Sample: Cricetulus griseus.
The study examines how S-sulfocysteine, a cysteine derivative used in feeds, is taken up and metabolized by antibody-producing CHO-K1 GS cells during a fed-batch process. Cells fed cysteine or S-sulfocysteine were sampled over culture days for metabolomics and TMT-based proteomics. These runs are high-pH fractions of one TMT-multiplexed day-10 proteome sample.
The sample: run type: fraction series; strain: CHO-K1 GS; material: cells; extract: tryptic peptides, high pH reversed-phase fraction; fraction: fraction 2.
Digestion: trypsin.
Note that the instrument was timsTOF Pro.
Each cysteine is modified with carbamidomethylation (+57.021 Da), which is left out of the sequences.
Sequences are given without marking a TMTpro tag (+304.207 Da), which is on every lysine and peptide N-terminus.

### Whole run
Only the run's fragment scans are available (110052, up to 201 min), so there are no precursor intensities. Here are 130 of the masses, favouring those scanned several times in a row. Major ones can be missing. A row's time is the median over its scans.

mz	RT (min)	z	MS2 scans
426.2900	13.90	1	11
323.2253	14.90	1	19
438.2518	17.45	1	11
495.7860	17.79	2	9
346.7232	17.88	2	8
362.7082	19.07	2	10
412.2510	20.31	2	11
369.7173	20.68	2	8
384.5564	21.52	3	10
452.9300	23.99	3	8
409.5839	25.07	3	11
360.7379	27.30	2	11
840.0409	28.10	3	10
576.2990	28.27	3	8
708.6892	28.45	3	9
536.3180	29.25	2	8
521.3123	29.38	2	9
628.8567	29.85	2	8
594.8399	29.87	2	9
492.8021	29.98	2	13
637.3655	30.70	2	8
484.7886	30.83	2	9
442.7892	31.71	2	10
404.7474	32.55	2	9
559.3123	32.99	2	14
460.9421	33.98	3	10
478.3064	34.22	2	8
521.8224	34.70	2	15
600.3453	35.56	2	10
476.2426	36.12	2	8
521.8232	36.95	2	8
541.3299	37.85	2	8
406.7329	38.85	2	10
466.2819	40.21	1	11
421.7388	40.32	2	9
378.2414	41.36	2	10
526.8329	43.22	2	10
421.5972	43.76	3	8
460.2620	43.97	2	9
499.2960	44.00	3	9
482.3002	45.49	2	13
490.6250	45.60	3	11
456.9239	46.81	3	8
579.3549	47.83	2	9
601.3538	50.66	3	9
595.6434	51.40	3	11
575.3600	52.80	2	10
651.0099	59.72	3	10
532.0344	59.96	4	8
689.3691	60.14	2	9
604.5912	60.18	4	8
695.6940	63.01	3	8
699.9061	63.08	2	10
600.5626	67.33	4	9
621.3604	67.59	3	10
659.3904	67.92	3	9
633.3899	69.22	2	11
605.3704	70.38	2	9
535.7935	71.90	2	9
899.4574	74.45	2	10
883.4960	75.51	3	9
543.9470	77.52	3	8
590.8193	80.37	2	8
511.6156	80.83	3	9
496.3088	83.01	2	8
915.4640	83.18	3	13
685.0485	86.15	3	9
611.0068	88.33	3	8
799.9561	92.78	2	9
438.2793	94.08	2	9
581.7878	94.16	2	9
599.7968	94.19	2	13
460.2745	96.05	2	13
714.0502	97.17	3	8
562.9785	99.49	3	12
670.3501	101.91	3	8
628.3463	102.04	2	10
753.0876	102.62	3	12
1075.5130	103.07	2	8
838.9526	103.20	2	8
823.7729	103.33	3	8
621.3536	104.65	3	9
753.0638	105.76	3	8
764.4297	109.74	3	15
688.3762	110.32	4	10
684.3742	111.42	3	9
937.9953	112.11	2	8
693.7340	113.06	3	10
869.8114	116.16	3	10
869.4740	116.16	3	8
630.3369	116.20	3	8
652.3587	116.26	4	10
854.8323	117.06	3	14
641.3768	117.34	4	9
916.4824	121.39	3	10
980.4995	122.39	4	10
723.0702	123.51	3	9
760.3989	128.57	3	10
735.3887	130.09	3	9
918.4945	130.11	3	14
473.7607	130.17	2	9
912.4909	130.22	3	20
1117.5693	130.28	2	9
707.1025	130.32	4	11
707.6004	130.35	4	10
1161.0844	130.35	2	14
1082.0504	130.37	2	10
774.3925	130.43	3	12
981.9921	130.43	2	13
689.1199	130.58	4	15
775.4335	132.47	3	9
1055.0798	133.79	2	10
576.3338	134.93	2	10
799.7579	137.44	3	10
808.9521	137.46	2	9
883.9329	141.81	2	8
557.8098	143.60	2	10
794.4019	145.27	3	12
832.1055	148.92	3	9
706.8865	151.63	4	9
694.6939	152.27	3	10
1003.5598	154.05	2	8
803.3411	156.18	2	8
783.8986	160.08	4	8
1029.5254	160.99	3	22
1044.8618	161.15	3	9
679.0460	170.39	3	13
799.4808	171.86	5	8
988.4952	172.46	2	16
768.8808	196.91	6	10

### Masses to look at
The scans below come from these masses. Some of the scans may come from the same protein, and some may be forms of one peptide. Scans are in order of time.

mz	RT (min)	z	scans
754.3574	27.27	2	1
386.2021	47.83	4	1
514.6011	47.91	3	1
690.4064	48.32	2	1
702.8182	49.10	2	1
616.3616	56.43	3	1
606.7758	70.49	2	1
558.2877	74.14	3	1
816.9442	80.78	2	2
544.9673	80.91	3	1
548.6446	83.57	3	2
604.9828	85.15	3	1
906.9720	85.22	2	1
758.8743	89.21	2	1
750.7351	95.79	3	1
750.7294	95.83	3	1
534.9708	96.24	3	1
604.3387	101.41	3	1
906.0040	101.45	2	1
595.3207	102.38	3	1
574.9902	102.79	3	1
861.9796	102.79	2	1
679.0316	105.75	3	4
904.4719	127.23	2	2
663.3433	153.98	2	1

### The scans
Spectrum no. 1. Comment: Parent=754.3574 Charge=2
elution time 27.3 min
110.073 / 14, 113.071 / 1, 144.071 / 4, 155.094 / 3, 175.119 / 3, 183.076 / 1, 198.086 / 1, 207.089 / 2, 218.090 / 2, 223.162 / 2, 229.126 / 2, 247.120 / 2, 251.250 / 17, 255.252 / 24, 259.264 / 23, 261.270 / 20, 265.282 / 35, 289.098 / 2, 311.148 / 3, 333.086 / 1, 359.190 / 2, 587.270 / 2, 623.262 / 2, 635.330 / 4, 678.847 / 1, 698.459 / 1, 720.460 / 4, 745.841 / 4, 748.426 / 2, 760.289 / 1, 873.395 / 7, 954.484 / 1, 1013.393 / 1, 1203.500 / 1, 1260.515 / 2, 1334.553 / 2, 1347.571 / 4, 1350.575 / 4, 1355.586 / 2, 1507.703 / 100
Best hit: SQDLHCGACR (90%)
Fragment matches: 110.073 (imm H), 175.119 (y(1)), 635.330 (b(3)), 745.841 (prec-17^2), 748.426 (b(4)), 760.289 (y(6)), 873.395 (y(7)), 1507.703 (prec)

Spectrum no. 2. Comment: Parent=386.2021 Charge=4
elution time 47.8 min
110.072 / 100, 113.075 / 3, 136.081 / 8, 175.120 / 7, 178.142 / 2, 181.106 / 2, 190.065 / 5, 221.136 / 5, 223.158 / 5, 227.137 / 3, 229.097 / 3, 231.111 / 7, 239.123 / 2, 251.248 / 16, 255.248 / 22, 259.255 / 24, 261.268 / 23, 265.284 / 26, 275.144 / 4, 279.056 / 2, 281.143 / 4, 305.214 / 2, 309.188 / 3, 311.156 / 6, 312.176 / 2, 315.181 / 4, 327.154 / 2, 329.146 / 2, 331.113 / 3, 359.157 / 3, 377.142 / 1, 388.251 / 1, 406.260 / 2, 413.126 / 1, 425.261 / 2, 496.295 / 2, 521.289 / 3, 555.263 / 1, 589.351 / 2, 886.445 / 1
Best hit: TDLCDHALHR (99%)
Fragment matches: 110.072 (imm H), 175.120 (y(1)), 305.214 (tag ion), 312.176 (y(2)), 406.260 (b(1)), 425.261 (y(3)), 496.295 (y(4)), 521.289 (b(2))

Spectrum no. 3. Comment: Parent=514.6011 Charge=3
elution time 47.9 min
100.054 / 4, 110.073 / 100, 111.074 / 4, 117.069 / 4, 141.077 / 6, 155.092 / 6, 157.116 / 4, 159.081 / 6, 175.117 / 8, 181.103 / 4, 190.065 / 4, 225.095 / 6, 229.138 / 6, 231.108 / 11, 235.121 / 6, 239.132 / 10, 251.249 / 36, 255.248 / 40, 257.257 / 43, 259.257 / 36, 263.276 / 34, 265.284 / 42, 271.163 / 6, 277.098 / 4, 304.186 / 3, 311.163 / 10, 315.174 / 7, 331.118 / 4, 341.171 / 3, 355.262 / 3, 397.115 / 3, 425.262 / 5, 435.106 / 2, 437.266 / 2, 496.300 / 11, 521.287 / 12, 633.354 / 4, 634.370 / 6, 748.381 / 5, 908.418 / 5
The same neutral mass as scan 2, at another charge and at about the same time. Recurring here: that scan's b(2), y(1), y(3) and y(4).
Best hit: TDLCDHALHR (99%)
Fragment matches: 110.073 (imm H), 175.117 (y(1)), 341.171 (y(8)^3), 425.262 (y(3)), 496.300 (y(4)), 521.287 (b(2)), 633.354 (y(5)), 634.370 (b(3)), 748.381 (y(6)), 908.418 (y(7))

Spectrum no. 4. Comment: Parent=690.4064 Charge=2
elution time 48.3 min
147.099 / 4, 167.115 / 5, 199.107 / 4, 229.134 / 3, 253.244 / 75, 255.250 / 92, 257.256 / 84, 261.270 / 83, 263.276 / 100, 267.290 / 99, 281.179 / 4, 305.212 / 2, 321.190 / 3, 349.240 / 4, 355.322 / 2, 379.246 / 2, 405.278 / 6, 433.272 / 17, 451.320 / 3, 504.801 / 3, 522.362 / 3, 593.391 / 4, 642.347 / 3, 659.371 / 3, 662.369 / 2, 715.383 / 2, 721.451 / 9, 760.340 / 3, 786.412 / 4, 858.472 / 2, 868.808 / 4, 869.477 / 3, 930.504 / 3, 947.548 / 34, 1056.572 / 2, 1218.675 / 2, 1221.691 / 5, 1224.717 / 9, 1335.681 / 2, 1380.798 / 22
Best hit: QPEGAAAK (90%)
Fragment matches: 305.212 (tag ion), 405.278 (a(1)), 433.272 (b(1)), 451.320 (y(1)), 522.362 (y(2)), 593.391 (y(3)), 642.347 (b(3)-17), 659.371 (b(3)), 721.451 (y(5)), 858.472 (b(6)), 930.504 (y(7)-17), 947.548 (y(7))

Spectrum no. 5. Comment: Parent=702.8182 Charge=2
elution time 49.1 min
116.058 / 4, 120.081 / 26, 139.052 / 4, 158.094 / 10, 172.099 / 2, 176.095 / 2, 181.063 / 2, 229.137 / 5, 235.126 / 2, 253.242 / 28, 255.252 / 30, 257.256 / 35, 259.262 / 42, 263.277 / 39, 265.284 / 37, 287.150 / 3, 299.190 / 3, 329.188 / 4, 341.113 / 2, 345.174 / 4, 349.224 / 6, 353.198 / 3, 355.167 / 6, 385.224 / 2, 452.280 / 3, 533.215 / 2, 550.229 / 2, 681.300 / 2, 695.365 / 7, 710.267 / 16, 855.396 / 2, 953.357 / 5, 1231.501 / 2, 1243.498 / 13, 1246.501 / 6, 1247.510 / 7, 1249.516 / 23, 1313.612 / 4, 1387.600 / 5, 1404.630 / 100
Best hit: FQDCCTGGR (90%)
Fragment matches: 120.081 (imm F), 158.094 (y(1)-17), 452.280 (b(1)), 533.215 (y(5)-17), 695.365 (b(3)), 710.267 (y(6)), 855.396 (b(4)), 953.357 (y(8)), 1404.630 (prec)

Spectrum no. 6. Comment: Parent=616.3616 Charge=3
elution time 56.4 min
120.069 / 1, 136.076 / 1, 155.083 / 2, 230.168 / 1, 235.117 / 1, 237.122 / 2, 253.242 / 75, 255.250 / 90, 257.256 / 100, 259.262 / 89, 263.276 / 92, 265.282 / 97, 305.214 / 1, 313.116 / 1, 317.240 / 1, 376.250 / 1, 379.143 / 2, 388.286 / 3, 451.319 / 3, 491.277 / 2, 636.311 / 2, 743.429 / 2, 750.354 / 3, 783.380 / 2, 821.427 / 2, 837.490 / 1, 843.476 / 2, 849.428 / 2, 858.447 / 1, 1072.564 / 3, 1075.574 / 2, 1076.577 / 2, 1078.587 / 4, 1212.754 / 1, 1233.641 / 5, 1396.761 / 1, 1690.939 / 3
Best hit: ESDNVKDK (90%)
Fragment matches: 305.214 (tag ion), 451.319 (y(1)), 636.311 (b(3)), 750.354 (b(4)), 821.427 (a(5)), 849.428 (b(5)), 1396.761 (b(7))

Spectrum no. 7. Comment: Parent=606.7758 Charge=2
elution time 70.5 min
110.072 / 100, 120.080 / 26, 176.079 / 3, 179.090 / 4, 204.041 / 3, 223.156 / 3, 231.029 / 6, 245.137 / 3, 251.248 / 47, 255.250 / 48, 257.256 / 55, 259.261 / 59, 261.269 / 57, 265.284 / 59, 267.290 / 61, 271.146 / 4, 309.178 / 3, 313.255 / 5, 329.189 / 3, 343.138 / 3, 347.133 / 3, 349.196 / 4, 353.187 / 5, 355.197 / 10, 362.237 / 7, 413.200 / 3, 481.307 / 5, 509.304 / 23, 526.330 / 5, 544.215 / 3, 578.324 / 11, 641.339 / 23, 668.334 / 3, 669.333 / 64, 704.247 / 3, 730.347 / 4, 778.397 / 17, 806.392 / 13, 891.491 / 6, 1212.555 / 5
Best hit: GFCHLCD (90%)
Fragment matches: 110.072 (imm H), 120.080 (imm F), 362.237 (b(1)), 481.307 (a(2)), 509.304 (b(2)), 544.215 (y(4)), 641.339 (a(3)), 669.333 (b(3)), 704.247 (y(5)), 778.397 (a(4)), 806.392 (b(4))

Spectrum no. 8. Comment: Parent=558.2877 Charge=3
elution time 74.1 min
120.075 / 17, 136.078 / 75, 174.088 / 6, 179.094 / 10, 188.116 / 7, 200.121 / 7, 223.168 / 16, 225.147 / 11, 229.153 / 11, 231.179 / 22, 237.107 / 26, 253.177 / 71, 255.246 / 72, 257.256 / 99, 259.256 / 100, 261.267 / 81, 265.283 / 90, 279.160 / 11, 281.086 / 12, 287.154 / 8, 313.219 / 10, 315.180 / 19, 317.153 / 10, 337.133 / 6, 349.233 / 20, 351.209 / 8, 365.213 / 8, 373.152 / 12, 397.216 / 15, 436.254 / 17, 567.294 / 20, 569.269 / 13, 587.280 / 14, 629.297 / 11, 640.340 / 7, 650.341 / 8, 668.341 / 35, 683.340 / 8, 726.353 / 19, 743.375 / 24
Best hit: MMTYVPEGERR (90%)
Fragment matches: 136.078 (imm Y), 436.254 (b(1)), 567.294 (b(2)), 569.269 (int PEGER), 629.297 (y(5)-17), 640.340 (a(3)), 650.341 (b(3)-18), 668.341 (b(3)), 726.353 (y(6)-17), 743.375 (y(6))

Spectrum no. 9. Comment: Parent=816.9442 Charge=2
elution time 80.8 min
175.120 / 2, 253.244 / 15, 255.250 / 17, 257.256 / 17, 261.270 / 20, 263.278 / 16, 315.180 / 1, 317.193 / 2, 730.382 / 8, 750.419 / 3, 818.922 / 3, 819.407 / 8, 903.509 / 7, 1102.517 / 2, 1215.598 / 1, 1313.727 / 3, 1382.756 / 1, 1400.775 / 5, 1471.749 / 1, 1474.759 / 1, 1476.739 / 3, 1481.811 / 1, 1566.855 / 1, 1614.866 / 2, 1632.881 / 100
Best hit: ILQEDPTNTAAR (90%)
Fragment matches: 175.120 (y(1)), 317.193 (y(3)), 730.382 (y(7)), 903.509 (b(5)), 1102.517 (y(10)), 1215.598 (y(11)), 1632.881 (prec)

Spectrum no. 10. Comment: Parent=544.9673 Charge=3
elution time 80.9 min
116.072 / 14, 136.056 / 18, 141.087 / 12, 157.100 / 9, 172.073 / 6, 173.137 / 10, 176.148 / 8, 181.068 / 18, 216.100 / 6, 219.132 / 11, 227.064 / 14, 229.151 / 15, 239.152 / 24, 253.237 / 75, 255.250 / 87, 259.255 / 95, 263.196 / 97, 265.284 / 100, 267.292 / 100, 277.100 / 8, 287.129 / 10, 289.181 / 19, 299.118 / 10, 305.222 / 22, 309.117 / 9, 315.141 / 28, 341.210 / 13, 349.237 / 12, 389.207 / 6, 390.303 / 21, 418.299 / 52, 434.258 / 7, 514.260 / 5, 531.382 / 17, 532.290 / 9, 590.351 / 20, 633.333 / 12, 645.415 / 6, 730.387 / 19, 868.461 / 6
Best hit: ILQEDPTNTAAR (90%)
Fragment matches: 390.303 (a(1)), 418.299 (b(1)), 531.382 (b(2)), 532.290 (y(5)), 633.333 (y(6)), 730.387 (y(7))

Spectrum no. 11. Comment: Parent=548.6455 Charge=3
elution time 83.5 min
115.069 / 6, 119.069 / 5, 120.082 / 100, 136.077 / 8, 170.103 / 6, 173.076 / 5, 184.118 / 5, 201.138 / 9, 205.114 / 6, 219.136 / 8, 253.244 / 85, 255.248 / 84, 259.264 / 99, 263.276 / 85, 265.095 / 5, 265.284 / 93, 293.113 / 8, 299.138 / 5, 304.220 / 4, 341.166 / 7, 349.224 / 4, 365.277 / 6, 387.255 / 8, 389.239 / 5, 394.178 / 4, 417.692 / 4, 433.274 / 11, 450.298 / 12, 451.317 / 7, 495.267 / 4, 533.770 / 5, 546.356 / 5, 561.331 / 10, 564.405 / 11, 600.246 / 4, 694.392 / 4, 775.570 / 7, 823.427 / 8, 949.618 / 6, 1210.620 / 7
Best hit: QQFDQEIK (98%)
Fragment matches: 120.082 (imm F), 433.274 (b(1)), 451.317 (y(1)), 561.331 (b(2)), 564.405 (y(2)), 823.427 (b(4))

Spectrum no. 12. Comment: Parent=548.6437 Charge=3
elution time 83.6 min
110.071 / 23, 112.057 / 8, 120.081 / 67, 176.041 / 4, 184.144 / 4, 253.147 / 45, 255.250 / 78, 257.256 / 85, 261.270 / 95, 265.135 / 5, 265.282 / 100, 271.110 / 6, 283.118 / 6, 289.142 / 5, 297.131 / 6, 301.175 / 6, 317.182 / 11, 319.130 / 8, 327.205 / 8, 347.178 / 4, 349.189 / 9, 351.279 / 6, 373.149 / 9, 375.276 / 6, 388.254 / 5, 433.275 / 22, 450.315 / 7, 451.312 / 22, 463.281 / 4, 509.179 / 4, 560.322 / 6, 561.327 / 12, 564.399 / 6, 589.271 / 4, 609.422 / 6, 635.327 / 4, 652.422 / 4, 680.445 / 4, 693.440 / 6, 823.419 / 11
Same precursor as scan 11 and at about the same time. Shared peaks include scan 11's b(2), b(4), y(1) and y(2).
Best hit: QQFDQEIK (99%)
Fragment matches: 120.081 (imm F), 451.312 (y(1)), 561.327 (b(2)), 564.399 (y(2)), 693.440 (y(3)), 823.419 (b(4))

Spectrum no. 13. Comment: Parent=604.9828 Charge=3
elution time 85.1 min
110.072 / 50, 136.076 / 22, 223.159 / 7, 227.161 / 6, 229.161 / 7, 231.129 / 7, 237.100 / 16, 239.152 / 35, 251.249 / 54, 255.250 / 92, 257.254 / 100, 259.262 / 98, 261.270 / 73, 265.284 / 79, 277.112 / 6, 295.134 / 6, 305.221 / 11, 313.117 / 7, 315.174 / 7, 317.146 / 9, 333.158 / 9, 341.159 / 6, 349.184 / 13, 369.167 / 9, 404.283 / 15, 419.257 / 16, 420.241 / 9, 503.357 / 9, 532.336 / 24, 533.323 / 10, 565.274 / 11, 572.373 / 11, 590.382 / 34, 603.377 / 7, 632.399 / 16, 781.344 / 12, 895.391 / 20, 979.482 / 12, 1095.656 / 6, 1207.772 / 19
Best hit: VVSVTQNSEFENR (90%)
Fragment matches: 404.283 (b(1)), 503.357 (b(2)), 565.274 (y(4)), 572.373 (b(3)-18), 590.382 (b(3)), 781.344 (y(6)), 895.391 (y(7))

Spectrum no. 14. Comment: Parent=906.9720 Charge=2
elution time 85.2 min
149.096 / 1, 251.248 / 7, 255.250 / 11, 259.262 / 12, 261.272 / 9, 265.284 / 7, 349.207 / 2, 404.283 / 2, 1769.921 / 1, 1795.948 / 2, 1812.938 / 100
Best hit: VVSVTQNSEFENR (60%); alternatively none of these (40%)
Fragment matches: 404.283 (b(1)), 1812.938 (prec)

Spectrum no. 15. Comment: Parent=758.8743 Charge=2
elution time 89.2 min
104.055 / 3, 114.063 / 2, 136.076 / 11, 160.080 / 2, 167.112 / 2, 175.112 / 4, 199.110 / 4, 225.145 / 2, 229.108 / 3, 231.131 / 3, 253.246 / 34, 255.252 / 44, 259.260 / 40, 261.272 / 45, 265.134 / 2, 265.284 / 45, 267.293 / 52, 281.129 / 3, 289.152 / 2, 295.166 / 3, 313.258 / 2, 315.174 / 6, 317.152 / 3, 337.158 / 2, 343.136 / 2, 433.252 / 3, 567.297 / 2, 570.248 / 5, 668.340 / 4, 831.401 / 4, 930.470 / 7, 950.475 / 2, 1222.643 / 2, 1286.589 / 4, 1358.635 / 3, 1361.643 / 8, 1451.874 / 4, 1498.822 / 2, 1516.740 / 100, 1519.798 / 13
Best hit: MMTYVPEGER (90%)
Fragment matches: 104.055 (imm M), 136.076 (imm Y), 567.297 (b(2)), 570.248 (y(5)-17), 668.340 (b(3)), 831.401 (b(4)), 930.470 (b(5)), 1516.740 (prec)

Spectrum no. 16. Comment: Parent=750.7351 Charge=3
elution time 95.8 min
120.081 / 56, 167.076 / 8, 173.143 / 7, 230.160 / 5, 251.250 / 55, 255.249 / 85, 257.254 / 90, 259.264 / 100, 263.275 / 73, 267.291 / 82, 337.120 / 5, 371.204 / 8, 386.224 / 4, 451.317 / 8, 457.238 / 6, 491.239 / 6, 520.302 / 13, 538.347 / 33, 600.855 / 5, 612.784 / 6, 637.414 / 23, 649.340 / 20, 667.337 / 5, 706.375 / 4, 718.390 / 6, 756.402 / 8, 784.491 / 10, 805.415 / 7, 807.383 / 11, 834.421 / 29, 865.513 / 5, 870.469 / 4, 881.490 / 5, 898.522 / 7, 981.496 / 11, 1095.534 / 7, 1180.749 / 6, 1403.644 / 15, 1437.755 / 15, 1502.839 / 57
Best hit: GTGEGQFNEQNFVSK (90%)
Fragment matches: 120.081 (imm F), 451.317 (y(1)), 520.302 (b(3)), 538.347 (y(2)), 637.414 (y(3)), 649.340 (b(4)), 706.375 (b(5)), 784.491 (y(4)), 834.421 (b(6)), 881.490 (y(5)-17), 898.522 (y(5)), 981.496 (b(7)), 1095.534 (b(8))

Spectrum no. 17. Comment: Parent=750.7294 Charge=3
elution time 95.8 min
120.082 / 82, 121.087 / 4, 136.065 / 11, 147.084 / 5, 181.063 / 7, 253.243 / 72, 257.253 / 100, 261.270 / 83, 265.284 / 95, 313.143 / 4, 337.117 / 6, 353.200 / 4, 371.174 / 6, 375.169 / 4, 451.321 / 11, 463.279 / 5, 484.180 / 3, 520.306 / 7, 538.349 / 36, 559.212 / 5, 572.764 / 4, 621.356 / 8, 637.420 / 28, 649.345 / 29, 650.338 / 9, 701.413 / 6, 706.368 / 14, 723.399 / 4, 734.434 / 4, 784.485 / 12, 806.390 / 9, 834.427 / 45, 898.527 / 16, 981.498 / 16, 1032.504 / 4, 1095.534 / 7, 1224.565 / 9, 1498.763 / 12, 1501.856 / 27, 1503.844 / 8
The same precursor as scan 16 and at about the same time. Shared peaks include that scan's b(6), b(7), b(8), y(1), y(2), y(3), y(4) and y(5).
Best hit: GTGEGQFNEQNFVSK (99%)
Fragment matches: 120.082 (imm F), 121.087 (imm F isotope), 451.321 (y(1)), 463.279 (b(2)), 520.306 (b(3)), 538.349 (y(2)), 637.420 (y(3)), 649.345 (b(4)), 706.368 (b(5)), 784.485 (y(4)), 834.427 (b(6)), 898.527 (y(5)), 981.498 (b(7)), 1095.534 (b(8)), 1224.565 (b(9))

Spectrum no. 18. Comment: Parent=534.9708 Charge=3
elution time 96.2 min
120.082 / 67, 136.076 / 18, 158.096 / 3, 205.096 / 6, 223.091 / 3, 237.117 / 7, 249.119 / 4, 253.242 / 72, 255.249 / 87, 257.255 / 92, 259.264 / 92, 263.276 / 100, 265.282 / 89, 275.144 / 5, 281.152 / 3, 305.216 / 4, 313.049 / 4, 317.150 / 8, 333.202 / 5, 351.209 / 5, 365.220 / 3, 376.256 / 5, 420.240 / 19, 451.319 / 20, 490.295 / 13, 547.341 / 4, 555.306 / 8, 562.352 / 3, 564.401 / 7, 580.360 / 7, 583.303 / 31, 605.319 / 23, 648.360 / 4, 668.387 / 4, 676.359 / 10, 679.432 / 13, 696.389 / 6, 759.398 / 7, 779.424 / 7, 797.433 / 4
Best hit: ANDATFDIK (95%)
Fragment matches: 120.082 (imm F), 305.216 (tag ion), 376.256 (b(1)), 451.319 (y(1)), 490.295 (b(2)), 564.401 (y(2)), 605.319 (b(3)), 648.360 (a(4)), 676.359 (b(4)), 679.432 (y(3)), 759.398 (b(5)-18)

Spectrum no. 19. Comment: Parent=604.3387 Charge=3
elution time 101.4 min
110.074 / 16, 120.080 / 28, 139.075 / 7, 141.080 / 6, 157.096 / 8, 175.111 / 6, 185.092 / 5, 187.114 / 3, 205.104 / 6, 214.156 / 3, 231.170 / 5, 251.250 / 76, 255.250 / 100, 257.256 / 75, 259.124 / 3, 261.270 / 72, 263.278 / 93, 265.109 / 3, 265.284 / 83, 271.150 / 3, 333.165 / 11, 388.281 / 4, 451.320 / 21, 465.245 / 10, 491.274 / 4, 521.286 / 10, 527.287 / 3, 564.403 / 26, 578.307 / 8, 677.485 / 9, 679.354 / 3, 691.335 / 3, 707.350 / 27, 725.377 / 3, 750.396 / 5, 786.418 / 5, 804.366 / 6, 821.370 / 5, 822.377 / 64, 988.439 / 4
Best hit: TDGEDPSQLLK (99%)
Fragment matches: 451.320 (y(1)), 521.286 (b(2)), 564.403 (y(2)), 578.307 (b(3)), 677.485 (y(3)), 679.354 (a(4)), 707.350 (b(4)), 804.366 (b(5)-18), 822.377 (b(5))

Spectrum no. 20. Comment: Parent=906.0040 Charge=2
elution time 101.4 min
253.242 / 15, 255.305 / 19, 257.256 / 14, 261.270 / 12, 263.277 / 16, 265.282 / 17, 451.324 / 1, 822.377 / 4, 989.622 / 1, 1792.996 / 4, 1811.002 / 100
Best hit: TDGEDPSQLLK (60%); alternatively none of these (40%)
Fragment matches: 451.324 (y(1)), 822.377 (b(5)), 989.622 (y(6)), 1811.002 (prec)

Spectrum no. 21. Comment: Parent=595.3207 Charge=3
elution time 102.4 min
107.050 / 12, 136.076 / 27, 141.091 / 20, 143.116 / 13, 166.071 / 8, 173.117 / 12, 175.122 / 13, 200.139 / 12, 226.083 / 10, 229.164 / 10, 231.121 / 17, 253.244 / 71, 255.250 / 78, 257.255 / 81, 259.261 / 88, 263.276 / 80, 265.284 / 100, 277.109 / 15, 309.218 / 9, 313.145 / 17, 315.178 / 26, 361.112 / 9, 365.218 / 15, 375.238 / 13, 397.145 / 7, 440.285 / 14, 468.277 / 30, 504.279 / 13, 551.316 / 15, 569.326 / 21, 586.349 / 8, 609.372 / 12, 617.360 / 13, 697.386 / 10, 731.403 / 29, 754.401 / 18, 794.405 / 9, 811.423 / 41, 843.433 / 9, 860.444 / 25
Best hit: YTQGGLENLELSR (99%)
Fragment matches: 136.076 (imm Y), 175.122 (y(1)), 375.238 (y(3)), 440.285 (a(1)), 468.277 (b(1)), 504.279 (y(4)), 551.316 (b(2)-18), 569.326 (b(2)), 617.360 (y(5)), 697.386 (b(3)), 731.403 (y(6)), 754.401 (b(4)), 794.405 (b(5)-17), 811.423 (b(5)), 843.433 (y(7)-17), 860.444 (y(7))

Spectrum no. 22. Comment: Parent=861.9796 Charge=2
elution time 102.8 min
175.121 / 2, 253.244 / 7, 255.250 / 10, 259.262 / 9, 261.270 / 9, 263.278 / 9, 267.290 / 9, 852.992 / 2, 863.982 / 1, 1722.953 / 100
Best hit: ITESVAETAQTIR (60%); alternatively none of these (40%)
Fragment matches: 175.121 (y(1)), 852.992 (prec-18^2), 1722.953 (prec)

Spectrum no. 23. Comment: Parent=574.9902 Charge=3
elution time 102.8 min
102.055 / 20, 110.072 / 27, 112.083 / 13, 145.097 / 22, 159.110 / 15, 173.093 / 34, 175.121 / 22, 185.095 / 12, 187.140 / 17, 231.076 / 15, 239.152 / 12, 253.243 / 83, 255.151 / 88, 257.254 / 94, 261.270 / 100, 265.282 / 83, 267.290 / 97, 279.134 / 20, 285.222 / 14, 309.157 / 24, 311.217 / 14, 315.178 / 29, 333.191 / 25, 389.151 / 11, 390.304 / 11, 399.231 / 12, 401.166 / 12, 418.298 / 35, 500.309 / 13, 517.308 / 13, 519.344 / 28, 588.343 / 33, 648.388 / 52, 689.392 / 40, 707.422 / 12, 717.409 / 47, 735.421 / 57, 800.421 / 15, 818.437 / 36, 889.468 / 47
Best hit: ITESVAETAQTIR (99%)
Fragment matches: 102.055 (imm E), 175.121 (y(1)), 390.304 (a(1)), 418.298 (b(1)), 517.308 (y(4)), 519.344 (b(2)), 588.343 (y(5)), 648.388 (b(3)), 689.392 (y(6)), 707.422 (a(4)), 717.409 (b(4)-18), 735.421 (b(4)), 800.421 (y(7)-18), 818.437 (y(7)), 889.468 (y(8))

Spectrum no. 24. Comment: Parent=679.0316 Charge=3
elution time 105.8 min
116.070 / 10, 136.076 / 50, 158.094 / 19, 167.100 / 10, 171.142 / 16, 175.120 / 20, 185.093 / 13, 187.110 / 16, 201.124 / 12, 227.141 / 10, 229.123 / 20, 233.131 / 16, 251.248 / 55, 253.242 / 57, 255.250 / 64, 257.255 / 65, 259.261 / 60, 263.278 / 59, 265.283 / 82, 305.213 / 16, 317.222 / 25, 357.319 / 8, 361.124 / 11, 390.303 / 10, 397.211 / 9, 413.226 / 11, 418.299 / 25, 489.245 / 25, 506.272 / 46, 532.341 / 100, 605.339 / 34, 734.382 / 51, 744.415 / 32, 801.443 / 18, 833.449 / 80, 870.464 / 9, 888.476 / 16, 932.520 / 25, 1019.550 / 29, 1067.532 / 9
Best hit: INPDGSQSVVEVPYAR (99%)
Fragment matches: 136.076 (imm Y), 158.094 (y(1)-17), 175.120 (y(1)), 305.213 (tag ion), 390.303 (a(1)), 418.299 (b(1)), 489.245 (y(4)-17), 506.272 (y(4)), 532.341 (b(2)), 605.339 (y(5)), 734.382 (y(6)), 744.415 (b(4)), 801.443 (b(5)), 833.449 (y(7)), 870.464 (b(6)-18), 888.476 (b(6)), 932.520 (y(8)), 1019.550 (y(9))

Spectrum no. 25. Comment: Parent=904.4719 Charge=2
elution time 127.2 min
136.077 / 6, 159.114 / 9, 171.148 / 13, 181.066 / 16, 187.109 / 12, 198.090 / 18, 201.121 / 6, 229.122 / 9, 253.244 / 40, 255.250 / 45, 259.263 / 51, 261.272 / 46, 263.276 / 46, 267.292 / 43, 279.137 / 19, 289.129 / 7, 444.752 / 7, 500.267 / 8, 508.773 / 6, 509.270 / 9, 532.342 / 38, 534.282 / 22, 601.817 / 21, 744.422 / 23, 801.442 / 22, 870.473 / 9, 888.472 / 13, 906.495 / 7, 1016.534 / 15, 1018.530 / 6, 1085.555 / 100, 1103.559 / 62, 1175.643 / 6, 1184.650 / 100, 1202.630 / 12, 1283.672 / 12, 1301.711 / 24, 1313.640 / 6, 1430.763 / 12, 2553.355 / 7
Compared with scan 24, this peptide measures about 227.14 Da lighter. Recurring here: scan 24's b(2), b(4), b(5) and b(6).
Best hit: INPDGSQSVVEVPY (99%)
Fragment matches: 136.077 (imm Y), 279.137 (y(2)), 532.342 (b(2)), 744.422 (b(4)), 801.442 (b(5)), 870.473 (b(6)-18), 888.472 (b(6)), 1016.534 (b(7)), 1085.555 (b(8)-18), 1103.559 (b(8)), 1202.630 (b(9)), 1283.672 (b(10)-18), 1301.711 (b(10)), 1430.763 (b(11))

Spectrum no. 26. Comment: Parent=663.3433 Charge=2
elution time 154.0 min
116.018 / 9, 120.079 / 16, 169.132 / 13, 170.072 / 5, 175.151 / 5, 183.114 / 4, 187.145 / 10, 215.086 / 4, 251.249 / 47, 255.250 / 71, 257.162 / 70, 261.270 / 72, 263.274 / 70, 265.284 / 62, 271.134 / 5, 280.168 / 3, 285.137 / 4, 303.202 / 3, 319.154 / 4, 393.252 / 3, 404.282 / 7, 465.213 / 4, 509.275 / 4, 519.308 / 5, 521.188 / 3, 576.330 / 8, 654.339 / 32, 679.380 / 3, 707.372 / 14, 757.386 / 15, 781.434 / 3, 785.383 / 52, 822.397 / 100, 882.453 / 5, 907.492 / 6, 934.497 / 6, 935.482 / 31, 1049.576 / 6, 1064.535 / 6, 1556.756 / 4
Best hit: VDGMDILCV (98%)
Fragment matches: 404.282 (b(1)), 519.308 (b(2)), 576.330 (b(3)), 654.339 (prec-18^2), 679.380 (a(4)), 707.372 (b(4)), 822.397 (b(5)), 907.492 (a(6)), 935.482 (b(6))

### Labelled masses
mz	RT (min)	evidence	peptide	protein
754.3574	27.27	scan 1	SQDLHCGACR	Cnpy2
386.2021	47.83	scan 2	TDLCDHALHR	Cnpy2
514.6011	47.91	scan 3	TDLCDHALHR	Cnpy2
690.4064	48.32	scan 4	QPEGAAAK	Syap1
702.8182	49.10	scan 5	FQDCCTGGR	Tor3a
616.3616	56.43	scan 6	ESDNVKDK	Cnpy2
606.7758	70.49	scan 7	GFCHLCD	Pdha1
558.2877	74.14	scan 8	MMTYVPEGERR	Tor3a
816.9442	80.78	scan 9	ILQEDPTNTAAR	ER membrane protein complex subunit 2 (A0A061HTB9)
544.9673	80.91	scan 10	ILQEDPTNTAAR	ER membrane protein complex subunit 2 (A0A061HTB9)
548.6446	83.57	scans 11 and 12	QQFDQEIK	Irak4
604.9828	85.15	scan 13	VVSVTQNSEFENR	Protein FAM111A (G3IJI2)
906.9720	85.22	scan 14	VVSVTQNSEFENR (uncertain)	Protein FAM111A (G3IJI2), if the peptide is right
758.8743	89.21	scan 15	MMTYVPEGER	Tor3a
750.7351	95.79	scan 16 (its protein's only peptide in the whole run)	GTGEGQFNEQNFVSK	Oxsm (rests on one peptide)
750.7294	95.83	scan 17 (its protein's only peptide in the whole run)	GTGEGQFNEQNFVSK	Oxsm (rests on one peptide)
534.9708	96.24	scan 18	ANDATFDIK	Pdha1
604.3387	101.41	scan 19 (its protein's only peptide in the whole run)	TDGEDPSQLLK	Alas1 (rests on one peptide)
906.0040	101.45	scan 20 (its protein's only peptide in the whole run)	TDGEDPSQLLK (uncertain)	Alas1, if the peptide is right (rests on one peptide)
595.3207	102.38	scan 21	YTQGGLENLELSR	ER membrane protein complex subunit 2 (A0A061HTB9)
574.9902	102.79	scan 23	ITESVAETAQTIR	Syap1
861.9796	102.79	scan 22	ITESVAETAQTIR (uncertain)	Syap1, if the peptide is right
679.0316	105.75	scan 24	INPDGSQSVVEVPYAR	Cnpy2
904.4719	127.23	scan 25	INPDGSQSVVEVPY	Cnpy2
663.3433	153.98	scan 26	VDGMDILCV	Pdha1

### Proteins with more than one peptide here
- Scans 1, 2, 3, 6, 24 and 25: 5 peptides of Canopy FGF signaling regulator 2 (Cnpy2, G3HRP2). These scans cover residues 23-32, 58-73, 155-162 and 168-177 of its 182 residues.
- Scans 4 and 23: 2 peptides of Synapse-associated protein 1 (Syap1, A0A8C2QJZ0). These scans cover residues 13-20 and 81-93 of its 360 residues. Scan 22 may belong here too.
- Scans 5, 8 and 15: 3 peptides of Torsin-3A (Tor3a, A0A9J7G3X0). These scans cover residues 135-143 and 397-407 of its 425 residues.
- Scans 7, 18 and 26: 3 peptides of Pyruvate dehydrogenase E1 component subunit alpha (Pdha1, G3H5K6). These scans cover residues 31-39, 89-95 and 254-262 of its 390 residues.
- Scans 9, 10 and 21: 2 peptides of ER membrane protein complex subunit 2 (H671_21713, A0A061HTB9). These scans cover residues 113-124 and 231-243 of its 328 residues.